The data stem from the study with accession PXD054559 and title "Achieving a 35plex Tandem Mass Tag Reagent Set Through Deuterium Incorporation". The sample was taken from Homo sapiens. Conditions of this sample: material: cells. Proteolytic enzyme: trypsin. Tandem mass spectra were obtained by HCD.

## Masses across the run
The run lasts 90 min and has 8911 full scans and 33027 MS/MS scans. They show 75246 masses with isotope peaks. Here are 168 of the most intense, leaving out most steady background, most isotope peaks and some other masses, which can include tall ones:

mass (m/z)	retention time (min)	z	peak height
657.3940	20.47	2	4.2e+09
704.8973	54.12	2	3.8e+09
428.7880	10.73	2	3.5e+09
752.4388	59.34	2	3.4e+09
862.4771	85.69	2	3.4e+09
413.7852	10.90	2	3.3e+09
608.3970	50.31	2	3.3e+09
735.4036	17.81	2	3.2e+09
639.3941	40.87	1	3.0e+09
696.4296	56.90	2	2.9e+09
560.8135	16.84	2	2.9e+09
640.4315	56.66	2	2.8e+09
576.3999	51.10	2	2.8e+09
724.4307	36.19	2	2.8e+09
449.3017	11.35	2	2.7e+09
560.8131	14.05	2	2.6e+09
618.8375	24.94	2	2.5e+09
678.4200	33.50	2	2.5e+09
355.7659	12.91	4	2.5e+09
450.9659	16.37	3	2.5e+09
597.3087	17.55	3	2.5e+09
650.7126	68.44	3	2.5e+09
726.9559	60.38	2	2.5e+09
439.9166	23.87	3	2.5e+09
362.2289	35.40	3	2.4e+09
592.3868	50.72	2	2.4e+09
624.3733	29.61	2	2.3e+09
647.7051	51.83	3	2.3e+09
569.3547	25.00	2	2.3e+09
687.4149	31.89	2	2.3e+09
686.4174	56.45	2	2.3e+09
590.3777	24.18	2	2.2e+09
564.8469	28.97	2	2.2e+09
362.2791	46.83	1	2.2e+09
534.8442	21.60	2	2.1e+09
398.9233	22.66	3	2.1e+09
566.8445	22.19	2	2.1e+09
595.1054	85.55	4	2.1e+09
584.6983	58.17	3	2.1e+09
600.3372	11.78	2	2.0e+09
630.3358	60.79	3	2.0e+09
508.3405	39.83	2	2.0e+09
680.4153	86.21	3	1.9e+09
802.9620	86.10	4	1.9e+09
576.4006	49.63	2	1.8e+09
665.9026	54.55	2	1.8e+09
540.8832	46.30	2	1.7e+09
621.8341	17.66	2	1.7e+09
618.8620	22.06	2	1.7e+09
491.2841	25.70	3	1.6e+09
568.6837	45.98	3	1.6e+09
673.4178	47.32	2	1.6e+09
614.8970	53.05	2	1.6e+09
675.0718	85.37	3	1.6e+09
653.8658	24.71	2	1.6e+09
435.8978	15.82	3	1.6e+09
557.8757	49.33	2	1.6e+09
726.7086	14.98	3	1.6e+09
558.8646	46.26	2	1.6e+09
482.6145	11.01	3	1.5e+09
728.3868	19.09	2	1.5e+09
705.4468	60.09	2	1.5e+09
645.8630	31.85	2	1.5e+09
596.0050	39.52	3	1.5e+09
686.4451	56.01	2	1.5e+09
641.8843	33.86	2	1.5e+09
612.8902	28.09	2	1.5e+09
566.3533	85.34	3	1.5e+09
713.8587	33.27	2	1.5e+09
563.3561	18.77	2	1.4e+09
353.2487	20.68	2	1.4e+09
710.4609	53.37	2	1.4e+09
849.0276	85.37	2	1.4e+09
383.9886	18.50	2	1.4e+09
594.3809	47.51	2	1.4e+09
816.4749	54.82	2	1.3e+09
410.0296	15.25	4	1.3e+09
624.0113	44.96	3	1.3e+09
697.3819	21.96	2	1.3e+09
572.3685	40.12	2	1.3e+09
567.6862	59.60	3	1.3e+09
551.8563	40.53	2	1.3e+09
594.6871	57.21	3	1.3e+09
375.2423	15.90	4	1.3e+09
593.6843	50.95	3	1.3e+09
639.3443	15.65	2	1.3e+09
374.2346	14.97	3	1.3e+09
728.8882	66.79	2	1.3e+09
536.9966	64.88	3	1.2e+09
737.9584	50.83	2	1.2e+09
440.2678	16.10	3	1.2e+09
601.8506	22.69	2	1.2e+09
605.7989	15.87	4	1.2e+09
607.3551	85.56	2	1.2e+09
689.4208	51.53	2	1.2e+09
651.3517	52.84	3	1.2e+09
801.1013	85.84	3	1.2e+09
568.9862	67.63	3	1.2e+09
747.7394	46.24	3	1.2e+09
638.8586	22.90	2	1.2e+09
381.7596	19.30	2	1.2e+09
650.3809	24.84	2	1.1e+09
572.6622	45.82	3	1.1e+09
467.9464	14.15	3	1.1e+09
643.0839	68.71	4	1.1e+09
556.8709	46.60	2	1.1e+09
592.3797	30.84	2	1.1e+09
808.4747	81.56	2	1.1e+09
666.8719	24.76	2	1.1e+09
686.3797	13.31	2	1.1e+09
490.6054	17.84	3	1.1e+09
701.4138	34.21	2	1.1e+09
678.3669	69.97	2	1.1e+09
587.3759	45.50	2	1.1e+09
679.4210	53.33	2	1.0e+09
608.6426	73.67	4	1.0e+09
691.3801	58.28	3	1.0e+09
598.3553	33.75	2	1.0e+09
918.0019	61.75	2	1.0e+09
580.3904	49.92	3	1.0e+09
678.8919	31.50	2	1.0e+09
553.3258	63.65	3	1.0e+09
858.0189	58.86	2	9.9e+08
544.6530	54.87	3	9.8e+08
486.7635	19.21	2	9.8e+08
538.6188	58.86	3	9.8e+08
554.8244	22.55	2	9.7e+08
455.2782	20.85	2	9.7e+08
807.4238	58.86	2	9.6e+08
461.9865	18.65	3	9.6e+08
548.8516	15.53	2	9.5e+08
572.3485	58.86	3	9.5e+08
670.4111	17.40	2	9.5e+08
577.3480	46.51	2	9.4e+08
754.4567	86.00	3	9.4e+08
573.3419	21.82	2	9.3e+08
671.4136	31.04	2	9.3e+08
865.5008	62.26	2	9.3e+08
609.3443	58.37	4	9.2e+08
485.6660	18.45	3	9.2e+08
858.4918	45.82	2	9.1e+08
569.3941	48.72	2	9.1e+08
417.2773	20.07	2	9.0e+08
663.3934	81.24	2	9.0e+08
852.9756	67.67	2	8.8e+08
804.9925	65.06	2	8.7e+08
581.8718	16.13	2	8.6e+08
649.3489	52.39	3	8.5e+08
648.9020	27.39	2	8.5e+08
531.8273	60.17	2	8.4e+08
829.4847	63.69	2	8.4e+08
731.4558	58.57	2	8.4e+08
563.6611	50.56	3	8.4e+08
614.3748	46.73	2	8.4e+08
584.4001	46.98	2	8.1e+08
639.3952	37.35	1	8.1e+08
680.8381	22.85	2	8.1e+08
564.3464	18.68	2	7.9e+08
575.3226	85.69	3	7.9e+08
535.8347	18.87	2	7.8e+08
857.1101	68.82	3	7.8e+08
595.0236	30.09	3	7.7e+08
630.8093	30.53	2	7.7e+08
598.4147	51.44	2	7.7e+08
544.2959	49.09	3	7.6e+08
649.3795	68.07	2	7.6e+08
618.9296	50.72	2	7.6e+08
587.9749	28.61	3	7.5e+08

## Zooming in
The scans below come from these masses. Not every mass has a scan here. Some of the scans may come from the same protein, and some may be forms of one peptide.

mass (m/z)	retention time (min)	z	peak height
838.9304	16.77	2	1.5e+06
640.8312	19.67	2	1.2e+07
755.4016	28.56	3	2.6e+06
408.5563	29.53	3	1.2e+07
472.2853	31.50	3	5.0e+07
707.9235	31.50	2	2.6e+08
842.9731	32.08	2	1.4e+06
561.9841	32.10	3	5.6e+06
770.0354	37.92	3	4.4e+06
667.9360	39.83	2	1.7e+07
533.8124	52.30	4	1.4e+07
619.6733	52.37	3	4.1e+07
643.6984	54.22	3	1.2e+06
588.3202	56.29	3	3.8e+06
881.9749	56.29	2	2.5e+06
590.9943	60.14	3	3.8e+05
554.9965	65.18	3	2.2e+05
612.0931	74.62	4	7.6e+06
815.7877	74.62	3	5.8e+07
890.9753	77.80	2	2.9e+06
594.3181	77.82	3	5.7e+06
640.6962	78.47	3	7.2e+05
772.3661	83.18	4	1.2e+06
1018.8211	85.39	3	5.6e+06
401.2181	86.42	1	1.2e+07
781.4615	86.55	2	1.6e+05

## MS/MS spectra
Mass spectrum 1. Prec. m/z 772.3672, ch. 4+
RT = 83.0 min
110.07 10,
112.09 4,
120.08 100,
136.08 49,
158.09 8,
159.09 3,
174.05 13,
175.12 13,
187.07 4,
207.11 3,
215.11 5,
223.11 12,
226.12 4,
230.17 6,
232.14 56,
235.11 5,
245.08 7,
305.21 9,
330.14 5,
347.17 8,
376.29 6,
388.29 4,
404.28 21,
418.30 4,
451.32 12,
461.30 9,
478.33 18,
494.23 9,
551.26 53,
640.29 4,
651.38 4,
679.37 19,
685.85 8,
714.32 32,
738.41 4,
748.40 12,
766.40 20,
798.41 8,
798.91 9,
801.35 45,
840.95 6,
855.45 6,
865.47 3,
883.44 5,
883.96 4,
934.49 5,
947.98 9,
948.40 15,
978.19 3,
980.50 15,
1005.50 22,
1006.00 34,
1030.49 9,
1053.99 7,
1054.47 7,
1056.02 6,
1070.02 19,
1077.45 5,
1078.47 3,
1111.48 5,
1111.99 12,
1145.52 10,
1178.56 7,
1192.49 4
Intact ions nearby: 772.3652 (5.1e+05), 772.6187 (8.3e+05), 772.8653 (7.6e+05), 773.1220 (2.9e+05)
Peaks accounted for:
120.08 imm(F)
232.14 y2
551.26 y5
136.08 imm(Y)
801.35 y7
1006.00 b15++ 13C
714.32 y6
1005.50 b15++
404.28 b1
766.40 b4
679.37 b3
1070.02 b16++
980.50 b6
175.12 y1
748.40 b4-H2O
1111.99 y19++ 13C
305.21 whole tag
461.30 b2
798.91 b11++ 13C
947.98 b14++
494.23 y4
685.85 b9++
798.41 b11++
158.09 y1-NH3
347.17 y3
1053.99 y18++
245.08 int ED
1178.56 b18-NH3++
376.29 a1
1111.48 y19++
235.11 int FS
330.14 y3-NH3
1077.45 y9
215.11 y2-NH3
738.41 a4
1192.49 y10
226.12 int PQ
187.07 int GE
651.38 a3
112.09 imm(R-NH3)
640.29 int PQLGED
207.11 int FS-CO
865.47 b5
159.09 imm(W)
Assignment: [TMTpro]-VGW[Dioxidation]SVDFSRPQLGEDEFSYGFDGR
Confidence in the match: good, 90%
Could also be: none in contention

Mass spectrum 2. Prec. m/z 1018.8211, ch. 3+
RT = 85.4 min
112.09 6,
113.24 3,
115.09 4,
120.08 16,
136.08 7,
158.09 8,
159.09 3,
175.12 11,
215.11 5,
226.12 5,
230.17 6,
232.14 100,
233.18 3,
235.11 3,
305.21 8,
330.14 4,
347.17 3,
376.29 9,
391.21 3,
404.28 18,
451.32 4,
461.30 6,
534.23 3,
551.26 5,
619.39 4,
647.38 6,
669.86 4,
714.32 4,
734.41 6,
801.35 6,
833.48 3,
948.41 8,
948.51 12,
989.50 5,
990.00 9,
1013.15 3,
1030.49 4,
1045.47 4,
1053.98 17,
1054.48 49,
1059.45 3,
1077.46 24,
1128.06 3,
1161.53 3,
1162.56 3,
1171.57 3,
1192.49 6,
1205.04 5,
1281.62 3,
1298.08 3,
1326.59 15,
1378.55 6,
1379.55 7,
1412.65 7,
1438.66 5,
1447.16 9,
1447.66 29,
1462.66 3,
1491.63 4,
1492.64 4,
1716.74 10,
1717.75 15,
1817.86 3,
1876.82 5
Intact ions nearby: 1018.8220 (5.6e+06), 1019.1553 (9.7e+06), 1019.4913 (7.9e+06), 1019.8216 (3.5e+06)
Against scan 1, this peptide measures about 32.00 Da lighter. The peaks in common include scan 1's y2, y3, y5, y6, y7, y9, y10 and y18++. Moved by the same mass, divided by the ion's charge: scan 1's b3 to 647.38, b4 to 734.41, b5 to 833.48, b6 to 948.51, b9++ to 669.86.
Peaks accounted for:
232.14 y2
1077.46 y9
404.28 b1
1053.98 y18++
120.08 imm(F)
1717.75 y15 13C
948.51 b6
175.12 y1
1716.74 y15
990.00 b15++ 13C
376.29 a1
305.21 whole tag
158.09 y1-NH3
948.41 y8
1379.55 y12 13C
136.08 imm(Y)
1378.55 y12
461.30 b2
734.41 b4
647.38 b3
112.09 imm(R-NH3)
1192.49 y10
801.35 y7
551.26 y5
215.11 y2-NH3
226.12 int PQ
989.50 b15++
714.32 y6
1045.47 y18-NH3++
669.86 b9++
330.14 y3-NH3
1492.64 y13 13C
619.39 a3
1491.63 y13
347.17 y3
1162.56 b18-NH3++
1059.45 y9-H2O
235.11 int FS
1013.15 precursor-NH3+++
159.09 imm(W)
833.48 b5
391.21 int FSR
534.23 y5-NH3
Assignment: [TMTpro]-VGWSVDFSRPQLGEDEFSYGFDGR
Confidence in the match: firm, 99%
Could also be: none in contention

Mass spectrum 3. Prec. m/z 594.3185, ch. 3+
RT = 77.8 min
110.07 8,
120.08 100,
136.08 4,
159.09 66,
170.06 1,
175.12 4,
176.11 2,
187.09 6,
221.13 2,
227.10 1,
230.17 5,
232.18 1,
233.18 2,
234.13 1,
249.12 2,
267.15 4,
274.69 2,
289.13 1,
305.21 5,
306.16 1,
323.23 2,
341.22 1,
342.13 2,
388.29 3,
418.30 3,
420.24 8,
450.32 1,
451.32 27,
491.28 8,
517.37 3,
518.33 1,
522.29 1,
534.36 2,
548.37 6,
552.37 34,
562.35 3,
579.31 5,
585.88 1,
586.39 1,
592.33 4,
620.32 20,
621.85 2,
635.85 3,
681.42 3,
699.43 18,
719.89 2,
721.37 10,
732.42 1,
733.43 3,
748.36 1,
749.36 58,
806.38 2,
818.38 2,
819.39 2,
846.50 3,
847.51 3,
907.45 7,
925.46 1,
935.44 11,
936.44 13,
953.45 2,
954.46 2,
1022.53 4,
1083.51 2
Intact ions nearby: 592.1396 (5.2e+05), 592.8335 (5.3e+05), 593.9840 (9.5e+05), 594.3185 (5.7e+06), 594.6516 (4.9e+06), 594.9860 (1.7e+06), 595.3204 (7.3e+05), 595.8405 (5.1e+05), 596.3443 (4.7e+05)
Peaks accounted for:
120.08 imm(F)
159.09 imm(W)
749.36 b4
552.37 y2
451.32 y1
620.32 b3
699.43 y3
936.44 b5 13C
935.44 b5
721.37 a4
420.24 b1
491.28 b2
907.45 a5
305.21 whole tag
592.33 a3
681.42 y3-H2O
847.51 y4 13C
846.50 y4
221.13 int FT-CO
249.12 int FT
534.36 y2-H2O
341.22 y3-H2O++
Assignment: [TMTpro]-DAEEWFFTK[TMTpro]
Confidence in the match: firm, 99%
Could also be: none in contention

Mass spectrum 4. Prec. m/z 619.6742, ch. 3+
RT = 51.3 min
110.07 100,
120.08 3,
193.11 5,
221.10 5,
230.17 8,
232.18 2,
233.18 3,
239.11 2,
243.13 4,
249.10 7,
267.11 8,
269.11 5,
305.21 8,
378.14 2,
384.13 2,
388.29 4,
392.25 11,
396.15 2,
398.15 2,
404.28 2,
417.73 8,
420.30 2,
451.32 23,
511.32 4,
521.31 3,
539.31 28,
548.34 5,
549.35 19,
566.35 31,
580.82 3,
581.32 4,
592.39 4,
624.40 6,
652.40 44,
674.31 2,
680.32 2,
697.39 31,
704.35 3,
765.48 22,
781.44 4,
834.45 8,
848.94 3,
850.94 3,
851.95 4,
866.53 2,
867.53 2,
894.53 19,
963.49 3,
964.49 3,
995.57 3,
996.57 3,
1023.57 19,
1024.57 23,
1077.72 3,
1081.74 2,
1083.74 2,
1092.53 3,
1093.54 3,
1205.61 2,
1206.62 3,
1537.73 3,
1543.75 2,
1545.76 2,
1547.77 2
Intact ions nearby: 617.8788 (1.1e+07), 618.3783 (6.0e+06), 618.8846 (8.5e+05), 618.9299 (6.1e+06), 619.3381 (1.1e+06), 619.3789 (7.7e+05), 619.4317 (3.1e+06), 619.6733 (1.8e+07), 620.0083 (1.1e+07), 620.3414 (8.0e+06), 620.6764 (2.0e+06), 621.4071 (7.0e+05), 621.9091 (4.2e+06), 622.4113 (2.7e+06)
Peaks accounted for:
110.07 imm(H)
652.40 b3
697.39 y3
566.35 y2
539.31 b2
1024.57 b6 13C
451.32 y1
765.48 b4
894.53 b5
1023.57 b6
392.25 b1
305.21 whole tag
834.45 y4
417.73 y4++
267.11 int EH
249.10 int EH-H2O
624.40 a3
269.11 int HM
581.32 b7++ 13C
511.32 a2
243.13 int LE
580.82 b7++
964.49 y5 13C
521.31 b2-H2O
1093.54 y6 13C
1092.53 y6
120.08 imm(F)
995.57 a6
963.49 y5
378.14 int EEH-H2O
384.13 int HMD
867.53 a5 13C
396.15 int EEH
866.53 a5
239.11 int EH-CO
398.15 int EHM
1205.61 y7
Assignment: [TMTpro]-SFILEEHMDK[TMTpro]
Confidence in the match: firm, 99%
Could also be: none in contention

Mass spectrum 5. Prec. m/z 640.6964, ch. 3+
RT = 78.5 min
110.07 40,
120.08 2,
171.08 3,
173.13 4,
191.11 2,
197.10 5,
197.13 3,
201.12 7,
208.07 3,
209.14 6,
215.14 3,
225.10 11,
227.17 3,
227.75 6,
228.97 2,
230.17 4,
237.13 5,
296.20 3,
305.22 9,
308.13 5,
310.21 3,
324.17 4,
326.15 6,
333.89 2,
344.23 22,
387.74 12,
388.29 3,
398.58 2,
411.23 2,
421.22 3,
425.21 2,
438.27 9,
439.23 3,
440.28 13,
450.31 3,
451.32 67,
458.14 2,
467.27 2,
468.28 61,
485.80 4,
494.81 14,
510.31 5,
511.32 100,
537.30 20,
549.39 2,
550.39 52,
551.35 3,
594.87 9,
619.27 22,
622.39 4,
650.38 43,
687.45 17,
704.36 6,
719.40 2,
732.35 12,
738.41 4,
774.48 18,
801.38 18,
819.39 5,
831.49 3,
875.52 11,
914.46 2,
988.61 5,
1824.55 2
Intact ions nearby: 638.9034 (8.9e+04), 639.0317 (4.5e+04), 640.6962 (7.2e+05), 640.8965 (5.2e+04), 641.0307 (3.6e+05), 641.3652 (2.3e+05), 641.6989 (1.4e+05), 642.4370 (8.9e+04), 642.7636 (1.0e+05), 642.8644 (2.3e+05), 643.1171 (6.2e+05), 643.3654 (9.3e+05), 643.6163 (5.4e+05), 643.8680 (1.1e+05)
Peaks accounted for:
451.32 y1
468.28 b1
550.39 y2
110.07 imm(H)
344.23 y3++
619.27 b2
774.48 y4
801.38 b4-H2O
687.45 y3
494.81 y6++
440.28 a1
732.35 b3
387.74 y4++
225.10 int SH
875.52 y5
438.27 y5++
305.22 whole tag
594.87 y8++
201.12 int LS
326.15 int TSH
209.14 int HV-CO
704.36 a3
237.13 int HV
197.10 int SH-CO
308.13 int TSH-H2O
988.61 y6
819.39 b4
173.13 int LS-CO
324.17 int SHV
485.80 y6-H2O++
215.14 int LT
197.13 int LT-H2O
551.35 y7++
227.17 int IL
439.23 int LTSH
425.21 int TSHV
914.46 b5-H2O
Assignment: [TMTpro]-YC[Trioxidation]LSILTSHVK[TMTpro]
Confidence in the match: good, 90%
Could also be: none in contention

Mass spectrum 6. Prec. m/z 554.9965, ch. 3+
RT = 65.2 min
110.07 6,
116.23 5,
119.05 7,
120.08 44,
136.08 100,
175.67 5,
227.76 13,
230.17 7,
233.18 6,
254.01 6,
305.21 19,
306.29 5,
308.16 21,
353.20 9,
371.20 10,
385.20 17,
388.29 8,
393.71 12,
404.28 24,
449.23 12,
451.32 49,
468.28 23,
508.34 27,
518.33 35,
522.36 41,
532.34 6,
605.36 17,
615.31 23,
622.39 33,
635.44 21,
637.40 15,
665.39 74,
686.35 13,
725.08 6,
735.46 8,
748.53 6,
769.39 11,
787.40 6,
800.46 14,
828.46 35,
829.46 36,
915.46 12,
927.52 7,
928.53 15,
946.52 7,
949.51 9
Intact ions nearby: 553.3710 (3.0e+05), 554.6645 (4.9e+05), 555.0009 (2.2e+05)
Peaks accounted for:
136.08 imm(Y)
451.32 y1
522.36 y2
468.28 b1
615.31 b2
635.44 y3
305.21 whole tag
686.35 b3
915.46 b5
769.39 b4-H2O
787.40 b4
748.53 y4
Assignment: [TMTpro]-YM[Oxidation]ATQLLAK[TMTpro]
Confidence in the match: firm, 99%
Could also be: none in contention

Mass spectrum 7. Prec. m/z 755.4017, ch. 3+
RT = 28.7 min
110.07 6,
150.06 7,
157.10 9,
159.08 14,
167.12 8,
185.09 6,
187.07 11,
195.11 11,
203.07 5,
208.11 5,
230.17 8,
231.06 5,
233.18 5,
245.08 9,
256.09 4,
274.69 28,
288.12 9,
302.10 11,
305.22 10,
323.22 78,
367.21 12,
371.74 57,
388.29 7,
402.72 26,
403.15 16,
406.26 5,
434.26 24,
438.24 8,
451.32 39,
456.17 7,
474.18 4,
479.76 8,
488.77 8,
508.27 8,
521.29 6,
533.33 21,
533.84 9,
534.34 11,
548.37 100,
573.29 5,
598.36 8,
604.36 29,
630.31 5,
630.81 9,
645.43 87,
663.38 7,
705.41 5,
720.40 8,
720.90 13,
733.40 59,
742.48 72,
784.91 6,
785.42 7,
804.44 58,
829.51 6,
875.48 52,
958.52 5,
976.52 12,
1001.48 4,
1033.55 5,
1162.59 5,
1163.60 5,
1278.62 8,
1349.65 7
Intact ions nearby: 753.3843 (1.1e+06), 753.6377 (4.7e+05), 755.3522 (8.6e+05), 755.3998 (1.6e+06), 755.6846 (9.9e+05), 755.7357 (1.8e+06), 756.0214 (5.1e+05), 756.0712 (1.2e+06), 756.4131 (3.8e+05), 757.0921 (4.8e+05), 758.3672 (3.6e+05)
Peaks accounted for:
548.37 y2
645.43 y3
323.22 y3++
742.48 y4
733.40 b4
804.44 b5
371.74 y4++
875.48 b6
451.32 y1
604.36 b3
274.69 y2++
434.26 b1
533.33 b2
403.15 int TGED
159.08 int TG
976.52 b7
195.11 int PP
187.07 int GE
302.10 int GED
305.22 whole tag
157.10 int SP-CO
245.08 int ED
288.12 int TGE
167.12 int PP-CO
185.09 int SP
829.51 y5
705.41 a4
958.52 b7-H2O
406.26 a1
1163.60 b9 13C
1162.59 b9
1033.55 b8
Assignment: [TMTpro]-EVAEAATGEDASSPPPK[TMTpro]
Confidence in the match: firm, 99%
Could also be: none in contention

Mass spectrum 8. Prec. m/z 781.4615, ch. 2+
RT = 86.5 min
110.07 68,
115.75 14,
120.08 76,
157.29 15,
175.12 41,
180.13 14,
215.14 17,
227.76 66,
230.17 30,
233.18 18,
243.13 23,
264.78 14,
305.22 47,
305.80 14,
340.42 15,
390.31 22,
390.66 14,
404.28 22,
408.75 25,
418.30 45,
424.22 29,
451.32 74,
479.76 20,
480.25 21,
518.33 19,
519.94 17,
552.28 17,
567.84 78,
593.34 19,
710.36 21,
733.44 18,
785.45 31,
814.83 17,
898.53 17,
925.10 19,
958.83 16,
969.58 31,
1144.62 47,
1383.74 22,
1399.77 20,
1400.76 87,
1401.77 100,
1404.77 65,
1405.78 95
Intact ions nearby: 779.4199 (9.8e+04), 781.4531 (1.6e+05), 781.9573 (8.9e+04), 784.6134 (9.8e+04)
Peaks accounted for:
120.08 imm(F)
1144.62 y10
305.22 whole tag
418.30 b1
175.12 y1
969.58 b6
785.45 b4
390.31 a1
480.25 y4
593.34 y5
898.53 b5
Assignment: [TMTpro]-LGYFLALTGFR
Confidence in the match: fair, 75%
Could also be: something unlisted - speculative, 25%

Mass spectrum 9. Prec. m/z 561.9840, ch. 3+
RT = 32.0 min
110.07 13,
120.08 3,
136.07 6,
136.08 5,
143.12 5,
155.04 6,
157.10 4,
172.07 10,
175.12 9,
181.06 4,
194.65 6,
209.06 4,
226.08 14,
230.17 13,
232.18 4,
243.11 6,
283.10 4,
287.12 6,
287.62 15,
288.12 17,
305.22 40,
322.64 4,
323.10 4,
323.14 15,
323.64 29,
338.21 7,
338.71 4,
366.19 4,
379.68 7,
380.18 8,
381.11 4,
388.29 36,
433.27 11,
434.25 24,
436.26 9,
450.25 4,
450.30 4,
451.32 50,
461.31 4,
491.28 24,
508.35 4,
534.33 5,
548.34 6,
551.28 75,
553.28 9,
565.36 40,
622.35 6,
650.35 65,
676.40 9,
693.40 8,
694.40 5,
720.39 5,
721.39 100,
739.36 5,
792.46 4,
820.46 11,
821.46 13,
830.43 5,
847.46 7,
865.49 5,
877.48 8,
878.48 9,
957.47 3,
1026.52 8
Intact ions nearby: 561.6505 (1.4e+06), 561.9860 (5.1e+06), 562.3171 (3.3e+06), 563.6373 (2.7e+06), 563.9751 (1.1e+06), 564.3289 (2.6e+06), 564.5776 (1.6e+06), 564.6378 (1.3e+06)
Peaks accounted for:
721.39 b4
551.28 b2
650.35 b3
451.32 y1
305.22 whole tag
565.36 y2
820.46 b5
172.07 int GN
436.26 b1
878.48 b6 13C
676.40 y3-NH3
877.48 b6
847.46 y5-NH3
548.34 y2-NH3
622.35 a3
243.11 int NQ
792.46 a5
157.10 int VG
Assignment: [TMTpro]-MDVAVGNQNK[TMTpro]
Confidence in the match: firm, 99%
Could also be: none in contention

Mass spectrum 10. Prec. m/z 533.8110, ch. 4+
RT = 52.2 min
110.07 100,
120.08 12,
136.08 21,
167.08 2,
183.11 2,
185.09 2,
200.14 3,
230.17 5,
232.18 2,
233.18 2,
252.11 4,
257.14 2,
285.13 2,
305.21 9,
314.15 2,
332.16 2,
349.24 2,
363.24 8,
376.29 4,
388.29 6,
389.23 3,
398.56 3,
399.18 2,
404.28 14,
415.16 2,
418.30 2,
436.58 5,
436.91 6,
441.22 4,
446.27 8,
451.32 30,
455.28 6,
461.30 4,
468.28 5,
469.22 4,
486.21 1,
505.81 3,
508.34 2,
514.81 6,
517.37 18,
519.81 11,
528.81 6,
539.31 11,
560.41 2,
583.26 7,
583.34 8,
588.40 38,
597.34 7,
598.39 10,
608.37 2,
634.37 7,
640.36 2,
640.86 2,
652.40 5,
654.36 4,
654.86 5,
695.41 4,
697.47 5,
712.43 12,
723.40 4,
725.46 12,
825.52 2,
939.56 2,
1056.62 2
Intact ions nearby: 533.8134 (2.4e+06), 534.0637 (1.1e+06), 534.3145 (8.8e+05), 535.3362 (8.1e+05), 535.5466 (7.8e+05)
Peaks accounted for:
110.07 imm(H)
588.40 b3
451.32 y1
517.37 b2
404.28 b1
725.46 b4
712.43 y3
120.08 imm(F)
519.81 b7-H2O++
598.39 y2
305.21 whole tag
363.24 b4++
446.27 b6-H2O++
597.34 b8++
583.26 int PSFHN
436.91 b9+++ 13C
528.81 b7++
455.28 b6++
436.58 b9+++
654.86 b9++ 13C
697.47 a4
695.41 y3-NH3
252.11 int HN
469.22 int HPSF
654.36 b9++
376.29 a1
398.56 b8+++
825.52 y4
560.41 a3
939.56 y5
257.14 int FH-CO
399.18 int FHN
167.08 int PS-H2O
185.09 int PS
1056.62 b7
332.16 int PSF
314.15 int PSF-H2O
285.13 int FH
486.21 int SFHN
Assignment: [TMTpro]-VIAHPSFHNINFK[TMTpro]
Confidence in the match: firm, 99%
Could also be: none in contention

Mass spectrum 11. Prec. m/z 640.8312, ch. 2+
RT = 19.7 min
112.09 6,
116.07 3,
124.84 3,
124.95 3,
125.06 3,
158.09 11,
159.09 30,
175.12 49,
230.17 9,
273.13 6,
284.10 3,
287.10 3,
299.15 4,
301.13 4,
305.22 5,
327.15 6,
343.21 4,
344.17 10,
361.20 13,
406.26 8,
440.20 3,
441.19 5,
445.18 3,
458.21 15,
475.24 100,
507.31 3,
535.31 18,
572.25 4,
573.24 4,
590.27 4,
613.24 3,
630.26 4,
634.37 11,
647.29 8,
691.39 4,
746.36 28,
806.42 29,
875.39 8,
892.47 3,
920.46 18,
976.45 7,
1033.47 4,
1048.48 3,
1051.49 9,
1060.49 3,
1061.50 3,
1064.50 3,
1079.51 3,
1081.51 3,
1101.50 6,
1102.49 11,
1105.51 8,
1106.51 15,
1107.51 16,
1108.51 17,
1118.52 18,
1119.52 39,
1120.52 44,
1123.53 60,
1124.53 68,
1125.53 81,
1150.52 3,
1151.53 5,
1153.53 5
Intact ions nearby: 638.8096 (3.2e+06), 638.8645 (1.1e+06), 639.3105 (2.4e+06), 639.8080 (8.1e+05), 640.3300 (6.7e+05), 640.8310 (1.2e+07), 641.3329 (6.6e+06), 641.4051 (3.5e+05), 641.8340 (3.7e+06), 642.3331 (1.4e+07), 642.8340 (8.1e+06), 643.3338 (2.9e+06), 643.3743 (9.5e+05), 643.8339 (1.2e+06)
Peaks accounted for:
475.24 y3
175.12 y1
159.09 imm(W)
806.42 b5
746.36 y6
920.46 b6
535.31 b2
458.21 y3-NH3
361.20 y2
158.09 y1-NH3
634.37 b3
344.17 y2-NH3
875.39 y7
647.29 y5
406.26 b1
273.13 int NW-CO
112.09 imm(R-NH3)
305.22 whole tag
691.39 b4
630.26 y5-NH3
590.27 y4
573.24 y4-NH3
301.13 int NW
572.25 y4-H2O
287.10 int GDN
507.31 a2
892.47 a6
Assignment: [TMTpro]-TEVGDNWR
Confidence in the match: firm, 99%
Could also be: none in contention

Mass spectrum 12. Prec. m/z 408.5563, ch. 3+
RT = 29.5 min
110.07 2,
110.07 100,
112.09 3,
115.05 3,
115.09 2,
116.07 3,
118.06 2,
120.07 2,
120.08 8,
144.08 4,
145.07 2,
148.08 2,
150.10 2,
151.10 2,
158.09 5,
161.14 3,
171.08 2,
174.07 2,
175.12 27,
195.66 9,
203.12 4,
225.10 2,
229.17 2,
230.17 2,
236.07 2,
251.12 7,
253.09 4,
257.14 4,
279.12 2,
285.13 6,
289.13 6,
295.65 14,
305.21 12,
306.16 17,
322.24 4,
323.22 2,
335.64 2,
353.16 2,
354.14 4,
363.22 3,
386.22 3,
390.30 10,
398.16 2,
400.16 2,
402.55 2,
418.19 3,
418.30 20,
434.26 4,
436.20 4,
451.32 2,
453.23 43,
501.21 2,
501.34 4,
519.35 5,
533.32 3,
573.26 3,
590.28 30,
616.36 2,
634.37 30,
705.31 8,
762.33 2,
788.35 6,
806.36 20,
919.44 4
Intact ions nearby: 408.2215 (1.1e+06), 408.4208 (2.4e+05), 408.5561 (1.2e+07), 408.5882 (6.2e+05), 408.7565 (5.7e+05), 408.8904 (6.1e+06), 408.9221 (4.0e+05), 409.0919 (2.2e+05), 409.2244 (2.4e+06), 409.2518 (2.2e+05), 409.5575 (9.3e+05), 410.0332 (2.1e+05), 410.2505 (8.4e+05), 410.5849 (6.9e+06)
Peaks accounted for:
110.07 imm(H)
453.23 y3
634.37 b3
590.28 y4
175.12 y1
806.36 y6
418.30 b1
306.16 y2
295.65 y4++
305.21 whole tag
390.30 a1
120.08 imm(F)
705.31 y5
251.12 int FM-CO
788.35 y6-H2O
289.13 y2-NH3
285.13 int HF
158.09 y1-NH3
519.35 b2
354.14 int TDH
436.20 y3-NH3
253.09 int DH
257.14 int HF-CO
501.34 b2-H2O
573.26 y4-NH3
386.22 b4++
112.09 imm(R-NH3)
225.10 int DH-CO
400.16 int DHF
279.12 int FM
616.36 b3-H2O
353.16 y5++
402.55 precursor-H2O+++
501.21 int TDHF
Assignment: [TMTpro]-ITDHFMR
Confidence in the match: firm, 99%
Could also be: none in contention

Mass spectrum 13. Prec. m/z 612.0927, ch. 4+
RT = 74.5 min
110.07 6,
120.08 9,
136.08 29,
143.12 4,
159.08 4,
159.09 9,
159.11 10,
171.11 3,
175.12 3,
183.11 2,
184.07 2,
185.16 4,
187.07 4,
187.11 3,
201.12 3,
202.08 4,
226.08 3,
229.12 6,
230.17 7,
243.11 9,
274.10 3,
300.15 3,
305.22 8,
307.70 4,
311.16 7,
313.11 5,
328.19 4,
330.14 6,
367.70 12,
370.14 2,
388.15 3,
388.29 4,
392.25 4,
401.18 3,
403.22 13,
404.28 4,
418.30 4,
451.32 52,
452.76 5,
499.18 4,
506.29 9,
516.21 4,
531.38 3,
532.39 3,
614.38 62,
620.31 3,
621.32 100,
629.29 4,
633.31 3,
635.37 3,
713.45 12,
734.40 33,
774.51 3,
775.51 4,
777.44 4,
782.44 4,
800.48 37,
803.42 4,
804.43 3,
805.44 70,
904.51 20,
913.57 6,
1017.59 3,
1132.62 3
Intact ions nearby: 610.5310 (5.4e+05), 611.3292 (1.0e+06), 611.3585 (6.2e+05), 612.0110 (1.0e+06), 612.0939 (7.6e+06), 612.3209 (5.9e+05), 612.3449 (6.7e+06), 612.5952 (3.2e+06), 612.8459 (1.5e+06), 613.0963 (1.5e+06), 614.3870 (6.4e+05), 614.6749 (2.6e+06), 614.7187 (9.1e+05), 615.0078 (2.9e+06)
Peaks accounted for:
621.32 b3
805.44 b5
614.38 y2
451.32 y1
800.48 y4
734.40 b4
136.08 imm(Y)
904.51 b6
713.45 y3
159.11 int SV-CO
506.29 b2
243.11 int NQ
305.22 whole tag
229.12 int DL
330.14 int SNQ
913.57 y5
777.44 a5
328.19 int VLD
187.07 int DA
307.70 y2++
159.08 int AS
143.12 int AV-CO
202.08 int SN
392.25 b1
1132.62 b8
201.12 int IS
401.18 int ASNQ
187.11 int SV
300.15 int DLA
388.15 int DASN
171.11 int AV
274.10 int DAS
1017.59 b7
183.11 int IS-H2O
184.07 int SN-H2O
Assignment: [TMTpro]-SNDLAVLDASNQISVYK[TMTpro]
Confidence in the match: firm, 99%
Could also be: none in contention

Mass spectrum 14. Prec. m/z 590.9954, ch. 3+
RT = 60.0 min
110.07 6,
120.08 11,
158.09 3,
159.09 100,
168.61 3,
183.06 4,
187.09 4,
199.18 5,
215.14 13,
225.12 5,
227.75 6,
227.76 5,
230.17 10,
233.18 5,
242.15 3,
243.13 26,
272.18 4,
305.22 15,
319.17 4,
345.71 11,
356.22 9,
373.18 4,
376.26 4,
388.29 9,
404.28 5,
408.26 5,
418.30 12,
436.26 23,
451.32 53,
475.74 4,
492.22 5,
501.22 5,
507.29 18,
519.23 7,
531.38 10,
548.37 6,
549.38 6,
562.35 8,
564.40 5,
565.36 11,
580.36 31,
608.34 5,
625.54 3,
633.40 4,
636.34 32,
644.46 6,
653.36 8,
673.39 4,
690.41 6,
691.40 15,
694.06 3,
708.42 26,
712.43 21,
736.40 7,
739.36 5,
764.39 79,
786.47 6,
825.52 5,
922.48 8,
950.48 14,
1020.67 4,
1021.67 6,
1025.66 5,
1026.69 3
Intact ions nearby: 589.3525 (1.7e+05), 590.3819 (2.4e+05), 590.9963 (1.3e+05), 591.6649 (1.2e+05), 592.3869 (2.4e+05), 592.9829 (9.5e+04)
Peaks accounted for:
159.09 imm(W)
764.39 b4
451.32 y1
636.34 b3
580.36 y2
708.42 y3
436.26 b1
507.29 b2
305.22 whole tag
691.40 y3-NH3
950.48 b5
345.71 y3-H2O++
922.48 a5
562.35 y2-H2O
736.40 a4
690.41 y3-H2O
408.26 a1
608.34 a3
242.15 int LQ
Assignment: [TMTpro]-MAEQWLQEK[TMTpro]
Confidence in the match: firm, 99%
Could also be: none in contention

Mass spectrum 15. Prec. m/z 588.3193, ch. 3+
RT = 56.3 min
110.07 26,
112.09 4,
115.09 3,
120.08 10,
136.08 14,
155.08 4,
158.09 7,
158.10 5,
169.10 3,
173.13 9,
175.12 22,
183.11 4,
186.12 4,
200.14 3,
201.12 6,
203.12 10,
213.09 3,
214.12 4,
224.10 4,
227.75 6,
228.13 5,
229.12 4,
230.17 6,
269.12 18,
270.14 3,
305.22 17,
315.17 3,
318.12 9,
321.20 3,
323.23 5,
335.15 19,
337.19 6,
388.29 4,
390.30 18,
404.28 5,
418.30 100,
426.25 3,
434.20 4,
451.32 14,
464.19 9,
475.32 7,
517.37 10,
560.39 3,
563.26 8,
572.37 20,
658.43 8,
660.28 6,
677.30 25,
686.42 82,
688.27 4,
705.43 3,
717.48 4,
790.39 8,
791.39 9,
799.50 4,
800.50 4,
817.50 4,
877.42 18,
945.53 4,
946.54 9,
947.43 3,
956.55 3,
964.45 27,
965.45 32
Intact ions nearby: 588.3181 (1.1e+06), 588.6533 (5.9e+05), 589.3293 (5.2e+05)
Peaks accounted for:
418.30 b1
686.42 b4
965.45 y8 13C
964.45 y8
677.30 y5
175.12 y1
572.37 b3
335.15 y2
269.12 int PGN
877.42 y7
390.30 a1
305.22 whole tag
464.19 y3
173.13 int IS-CO
318.12 y2-NH3
563.26 y4
790.39 y6
158.09 y1-NH3
660.28 y5-NH3
201.12 int IS
228.13 int NI
112.09 imm(R-NH3)
214.12 int NV
155.08 int PG
186.12 int NV-CO
183.11 int IS-H2O
799.50 b5
229.12 int VE
947.43 y8-NH3
315.17 int NIS
200.14 int NI-CO
Assignment: [TMTpro]-LPGNISSLNVEC[Carbamidomethyl]R
Confidence in the match: firm, 99%
Could also be: none in contention

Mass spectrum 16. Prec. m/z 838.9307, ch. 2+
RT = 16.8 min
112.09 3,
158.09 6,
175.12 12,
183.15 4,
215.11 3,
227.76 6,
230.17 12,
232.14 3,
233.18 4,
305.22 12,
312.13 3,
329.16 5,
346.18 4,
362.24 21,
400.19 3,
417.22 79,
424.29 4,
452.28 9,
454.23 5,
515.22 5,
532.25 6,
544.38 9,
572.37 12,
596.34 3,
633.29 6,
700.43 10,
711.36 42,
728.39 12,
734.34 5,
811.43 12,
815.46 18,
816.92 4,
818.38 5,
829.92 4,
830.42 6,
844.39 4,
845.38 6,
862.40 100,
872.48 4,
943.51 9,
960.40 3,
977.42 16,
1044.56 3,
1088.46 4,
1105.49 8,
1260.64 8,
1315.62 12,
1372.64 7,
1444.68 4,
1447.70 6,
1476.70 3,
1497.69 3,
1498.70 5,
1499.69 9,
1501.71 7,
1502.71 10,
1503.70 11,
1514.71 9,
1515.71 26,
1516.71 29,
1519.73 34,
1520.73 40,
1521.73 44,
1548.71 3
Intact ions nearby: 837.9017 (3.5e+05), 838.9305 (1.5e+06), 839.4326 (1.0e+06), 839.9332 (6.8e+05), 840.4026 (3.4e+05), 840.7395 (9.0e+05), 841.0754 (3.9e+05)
Peaks accounted for:
862.40 y9
417.22 y4
362.24 b1
815.46 b5
977.42 y10
175.12 y1
305.22 whole tag
1315.62 y13
572.37 b3
700.43 b4
544.38 a3
943.51 b7
1105.49 y11
1260.64 b10
830.42 precursor-NH3++
633.29 y6
532.25 y5
158.09 y1-NH3
845.38 y9-NH3
329.16 y3-NH3
734.34 y7
454.23 int PLQD
515.22 y5-NH3
829.92 precursor-H2O++
346.18 y3
872.48 b6
844.39 y9-H2O
1088.46 y11-NH3
960.40 y10-NH3
400.19 y4-NH3
112.09 imm(R-NH3)
1044.56 b8
232.14 y2
215.11 y2-NH3
Assignment: [TMTpro]-GPLQDGATTDANGR
Confidence in the match: firm, 99%
Could also be: none in contention

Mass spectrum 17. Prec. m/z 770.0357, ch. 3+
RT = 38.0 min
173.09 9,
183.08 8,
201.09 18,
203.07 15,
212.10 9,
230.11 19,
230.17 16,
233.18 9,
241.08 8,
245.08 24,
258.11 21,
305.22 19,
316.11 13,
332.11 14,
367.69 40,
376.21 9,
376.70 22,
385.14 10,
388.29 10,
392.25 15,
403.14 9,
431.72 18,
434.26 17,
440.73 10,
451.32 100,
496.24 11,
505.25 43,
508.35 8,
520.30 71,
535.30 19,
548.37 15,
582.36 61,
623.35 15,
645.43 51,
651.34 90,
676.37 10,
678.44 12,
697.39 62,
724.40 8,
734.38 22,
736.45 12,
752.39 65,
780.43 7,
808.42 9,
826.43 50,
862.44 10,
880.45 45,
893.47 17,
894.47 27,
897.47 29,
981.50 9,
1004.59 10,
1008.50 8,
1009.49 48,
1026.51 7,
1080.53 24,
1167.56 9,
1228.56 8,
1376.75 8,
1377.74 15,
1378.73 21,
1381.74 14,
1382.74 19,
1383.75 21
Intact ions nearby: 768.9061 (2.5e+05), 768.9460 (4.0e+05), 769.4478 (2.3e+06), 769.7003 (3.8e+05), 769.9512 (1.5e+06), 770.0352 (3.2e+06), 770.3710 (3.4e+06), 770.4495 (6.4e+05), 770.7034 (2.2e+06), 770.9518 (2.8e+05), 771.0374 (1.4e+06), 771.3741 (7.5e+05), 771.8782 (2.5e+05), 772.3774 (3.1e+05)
Peaks accounted for:
451.32 y1
651.34 b3
520.30 b2
752.39 b4
697.39 y3
582.36 y2
826.43 y4
1009.49 b6
880.45 b5
897.47 y5
245.08 int DE
1080.53 b7
734.38 b4-H2O
258.11 int QE
305.22 whole tag
230.11 int TQ
201.09 int EA
392.25 b1
203.07 int SD
623.35 a3
332.11 int SDE
316.11 int DEA
862.44 b5-H2O
403.14 int EASD
173.09 int EA-CO
981.50 a6
808.42 y4-H2O
212.10 int TQ-H2O
1167.56 b8
724.40 a4
1228.56 y8
183.08 int EA-H2O
1008.50 y6-H2O
1026.51 y6
Assignment: [TMTpro]-SQMTQEASDEAEDMK[TMTpro]
Confidence in the match: firm, 99%
Could also be: none in contention

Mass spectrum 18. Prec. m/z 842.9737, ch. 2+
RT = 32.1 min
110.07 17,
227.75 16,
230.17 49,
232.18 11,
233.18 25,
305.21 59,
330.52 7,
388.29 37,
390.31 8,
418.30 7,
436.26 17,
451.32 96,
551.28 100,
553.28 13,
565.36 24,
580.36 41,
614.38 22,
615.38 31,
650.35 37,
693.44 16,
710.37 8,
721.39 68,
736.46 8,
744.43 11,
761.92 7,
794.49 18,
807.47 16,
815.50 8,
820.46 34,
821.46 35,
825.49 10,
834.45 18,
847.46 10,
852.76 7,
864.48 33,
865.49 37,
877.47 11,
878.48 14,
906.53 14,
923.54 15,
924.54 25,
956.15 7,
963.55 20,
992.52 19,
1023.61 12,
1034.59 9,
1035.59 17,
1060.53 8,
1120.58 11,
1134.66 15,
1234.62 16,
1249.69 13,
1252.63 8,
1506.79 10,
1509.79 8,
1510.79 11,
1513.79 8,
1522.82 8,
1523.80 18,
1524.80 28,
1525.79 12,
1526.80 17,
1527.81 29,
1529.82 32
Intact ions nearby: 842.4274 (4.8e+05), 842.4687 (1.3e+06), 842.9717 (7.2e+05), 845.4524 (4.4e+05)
Peaks accounted for:
551.28 b2
451.32 y1
721.39 b4
305.21 whole tag
865.49 y5 13C
650.35 b3
821.46 b5 13C
820.46 b5
864.48 y5
565.36 y2
963.55 y6
1035.59 y7 13C
436.26 b1
807.47 y4
878.48 b6 13C
877.47 b6
847.46 y5-NH3
1034.59 y7
Assignment: [TMTpro]-MDVAVGNQNK[TMTpro] at M+1
Confidence in the match: firm, 99%
Could also be: none in contention

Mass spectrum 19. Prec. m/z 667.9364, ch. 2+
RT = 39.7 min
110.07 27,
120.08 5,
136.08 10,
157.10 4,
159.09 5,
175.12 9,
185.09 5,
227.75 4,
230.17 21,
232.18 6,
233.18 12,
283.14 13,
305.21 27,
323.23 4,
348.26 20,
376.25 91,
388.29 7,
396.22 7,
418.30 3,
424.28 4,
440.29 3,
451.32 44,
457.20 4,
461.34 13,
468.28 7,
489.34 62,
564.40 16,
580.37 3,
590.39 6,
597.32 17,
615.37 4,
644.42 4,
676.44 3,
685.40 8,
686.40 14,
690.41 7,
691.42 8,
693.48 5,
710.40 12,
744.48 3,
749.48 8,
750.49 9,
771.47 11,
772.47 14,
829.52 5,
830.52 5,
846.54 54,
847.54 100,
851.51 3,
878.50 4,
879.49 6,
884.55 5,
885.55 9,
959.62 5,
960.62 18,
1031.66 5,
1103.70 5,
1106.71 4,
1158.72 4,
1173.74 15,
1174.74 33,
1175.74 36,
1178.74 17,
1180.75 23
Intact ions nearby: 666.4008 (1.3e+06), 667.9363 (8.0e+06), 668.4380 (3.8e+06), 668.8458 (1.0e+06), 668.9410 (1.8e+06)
Peaks accounted for:
376.25 b1
489.34 b2
846.54 y5
451.32 y1
305.21 whole tag
348.26 a1
564.40 y2
461.34 a2
283.14 int PGQ
771.47 b5
749.48 y4
396.22 int LPGQ
959.62 y6
884.55 b6
830.52 y5-NH3 13C
829.52 y5-NH3
Assignment: [TMTpro]-ALPGQLK[TMTpro]
Confidence in the match: tentative, 60%
Could also be: something unlisted - tentative, 40%

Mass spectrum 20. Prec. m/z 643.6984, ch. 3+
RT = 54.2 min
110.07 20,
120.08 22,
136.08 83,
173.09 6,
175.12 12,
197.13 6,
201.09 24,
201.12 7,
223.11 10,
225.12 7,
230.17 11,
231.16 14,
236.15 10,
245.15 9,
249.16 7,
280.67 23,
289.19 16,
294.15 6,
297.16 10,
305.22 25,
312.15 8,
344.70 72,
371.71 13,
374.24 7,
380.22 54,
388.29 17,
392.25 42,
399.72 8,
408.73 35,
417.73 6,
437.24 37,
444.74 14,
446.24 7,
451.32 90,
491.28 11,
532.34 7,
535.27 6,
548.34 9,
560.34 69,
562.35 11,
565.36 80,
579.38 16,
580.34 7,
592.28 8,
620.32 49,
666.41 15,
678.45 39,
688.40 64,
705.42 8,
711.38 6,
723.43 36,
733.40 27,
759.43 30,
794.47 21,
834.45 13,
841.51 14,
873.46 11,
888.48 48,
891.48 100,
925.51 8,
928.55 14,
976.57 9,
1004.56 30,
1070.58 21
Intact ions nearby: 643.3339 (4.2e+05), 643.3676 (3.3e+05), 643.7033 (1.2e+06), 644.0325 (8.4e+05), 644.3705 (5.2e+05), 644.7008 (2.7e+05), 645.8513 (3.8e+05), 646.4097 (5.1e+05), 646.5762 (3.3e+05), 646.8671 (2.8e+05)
Peaks accounted for:
451.32 y1
136.08 imm(Y)
565.36 y2
560.34 b3
688.40 b4
888.48 b6
392.25 b1
678.45 y3
759.43 b5
305.22 whole tag
201.09 int AE
1070.58 b8-H2O
928.55 y5
841.51 y4
297.16 int PAQ
548.34 y2-NH3
532.34 a3
201.12 int LS
173.09 int AE-CO
Assignment: [TMTpro]-SPAQAELSYLNK[TMTpro]
Confidence in the match: good, 90%
Could also be: none in contention

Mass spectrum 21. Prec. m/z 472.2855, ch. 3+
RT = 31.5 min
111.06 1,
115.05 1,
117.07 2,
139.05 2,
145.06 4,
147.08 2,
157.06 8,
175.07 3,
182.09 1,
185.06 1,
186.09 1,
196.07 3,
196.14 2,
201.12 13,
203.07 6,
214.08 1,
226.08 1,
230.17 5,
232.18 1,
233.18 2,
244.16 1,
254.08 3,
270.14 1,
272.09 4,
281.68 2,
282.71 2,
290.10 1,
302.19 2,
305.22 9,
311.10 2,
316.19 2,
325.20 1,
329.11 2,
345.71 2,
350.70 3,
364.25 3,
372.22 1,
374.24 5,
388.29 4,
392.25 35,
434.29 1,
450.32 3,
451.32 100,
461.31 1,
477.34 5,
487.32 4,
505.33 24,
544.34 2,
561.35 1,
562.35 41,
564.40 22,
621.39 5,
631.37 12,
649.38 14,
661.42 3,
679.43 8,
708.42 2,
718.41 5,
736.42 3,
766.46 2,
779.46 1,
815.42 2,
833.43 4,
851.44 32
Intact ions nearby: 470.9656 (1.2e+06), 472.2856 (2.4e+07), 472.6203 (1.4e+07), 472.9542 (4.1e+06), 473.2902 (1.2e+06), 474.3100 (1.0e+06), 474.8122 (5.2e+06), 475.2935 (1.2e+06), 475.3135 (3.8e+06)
Peaks accounted for:
451.32 y1
562.35 b3
392.25 b1
851.44 b6
505.33 b2
564.40 y2
649.38 b4
631.37 b4-H2O
305.22 whole tag
679.43 y3
157.06 int SS-H2O
203.07 int SD
477.34 a2
621.39 a4
718.41 b5-H2O
272.09 int SSD-H2O
487.32 b2-H2O
833.43 b6-H2O
145.06 int GS
736.42 b5
175.07 int SS
364.25 a1
661.42 y3-H2O
708.42 a5
282.71 y2++
766.46 y4
147.08 int SS-CO
117.07 int GS-CO
544.34 b3-H2O
290.10 int SSD
434.29 y1-NH3
185.06 int SD-H2O
Assignment: [TMTpro]-SLGSSDLK[TMTpro]
Confidence in the match: firm, 99%
Could also be: none in contention

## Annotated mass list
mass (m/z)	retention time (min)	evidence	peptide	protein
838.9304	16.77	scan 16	[TMTpro]-GPLQDGATTDANGR	MICAL3
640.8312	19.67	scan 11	[TMTpro]-TEVGDNWR	HOOK3
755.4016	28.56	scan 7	[TMTpro]-EVAEAATGEDASSPPPK[TMTpro]	VAT1
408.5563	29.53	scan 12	[TMTpro]-ITDHFMR	PARG
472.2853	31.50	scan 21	[TMTpro]-SLGSSDLK[TMTpro]	HIBCH
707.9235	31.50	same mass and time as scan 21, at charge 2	[TMTpro]-SLGSSDLK[TMTpro]	HIBCH
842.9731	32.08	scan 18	[TMTpro]-MDVAVGNQNK[TMTpro] at M+1	MICAL3
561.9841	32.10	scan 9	[TMTpro]-MDVAVGNQNK[TMTpro]	MICAL3
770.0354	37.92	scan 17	[TMTpro]-SQMTQEASDEAEDMK[TMTpro]	RAI14
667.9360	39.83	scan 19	[TMTpro]-ALPGQLK[TMTpro] (uncertain)	-
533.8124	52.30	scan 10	[TMTpro]-VIAHPSFHNINFK[TMTpro]	SUPT6H
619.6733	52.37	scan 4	[TMTpro]-SFILEEHMDK[TMTpro]	HIBCH
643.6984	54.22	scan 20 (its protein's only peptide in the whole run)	[TMTpro]-SPAQAELSYLNK[TMTpro]	EPB41L4B (rests on one peptide)
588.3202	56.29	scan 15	[TMTpro]-LPGNISSLNVEC[Carbamidomethyl]R	PARG
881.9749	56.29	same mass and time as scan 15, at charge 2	[TMTpro]-LPGNISSLNVEC[Carbamidomethyl]R	PARG
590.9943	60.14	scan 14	[TMTpro]-MAEQWLQEK[TMTpro]	SUPT6H
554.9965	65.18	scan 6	[TMTpro]-YM[Oxidation]ATQLLAK[TMTpro]	MICAL3
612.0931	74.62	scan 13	[TMTpro]-SNDLAVLDASNQISVYK[TMTpro]	ELP1
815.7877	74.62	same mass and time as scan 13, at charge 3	[TMTpro]-SNDLAVLDASNQISVYK[TMTpro]	ELP1
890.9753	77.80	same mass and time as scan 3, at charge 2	[TMTpro]-DAEEWFFTK[TMTpro]	KRT14 (or a close relative), a contaminant
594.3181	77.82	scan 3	[TMTpro]-DAEEWFFTK[TMTpro]	KRT14 (or a close relative), a contaminant
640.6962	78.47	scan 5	[TMTpro]-YC[Trioxidation]LSILTSHVK[TMTpro]	ELP1
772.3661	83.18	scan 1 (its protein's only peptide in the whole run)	[TMTpro]-VGW[Dioxidation]SVDFSRPQLGEDEFSYGFDGR	HNRNPUL2 (rests on one peptide)
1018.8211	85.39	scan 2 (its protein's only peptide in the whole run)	[TMTpro]-VGWSVDFSRPQLGEDEFSYGFDGR	HNRNPUL2 (rests on one peptide)
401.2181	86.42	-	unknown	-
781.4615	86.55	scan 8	[TMTpro]-LGYFLALTGFR (uncertain)	HIBCH, if the peptide is right

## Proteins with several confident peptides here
- Scans 4 and 21: 2 peptides of 3-hydroxyisobutyryl-CoA hydrolase, mitochondrial (HIBCH, Q6NVY1). These scans cover residues 258-267 and 378-385 of its 386 residues. Scan 8 may belong here too.
- Scans 5 and 13: 2 peptides of Elongator complex protein 1 (ELP1, O95163). These scans cover residues 436-452 and 835-845 of its 1332 residues.
- Scans 6, 9, 16 and 18: 3 peptides of [F-actin]-monooxygenase MICAL3 (MICAL3, Q7RTP6). These scans cover residues 712-721, 724-732 and 843-856 of its 2002 residues.
- Scans 10 and 14: 2 peptides of Transcription elongation factor SPT6 (SUPT6H, Q7KZ85). These scans cover residues 1329-1341 and 1677-1685 of its 1726 residues.
- Scans 12 and 15: 2 peptides of Poly(ADP-ribose) glycohydrolase (PARG, Q86W56). These scans cover residues 386-398 and 410-416 of its 976 residues.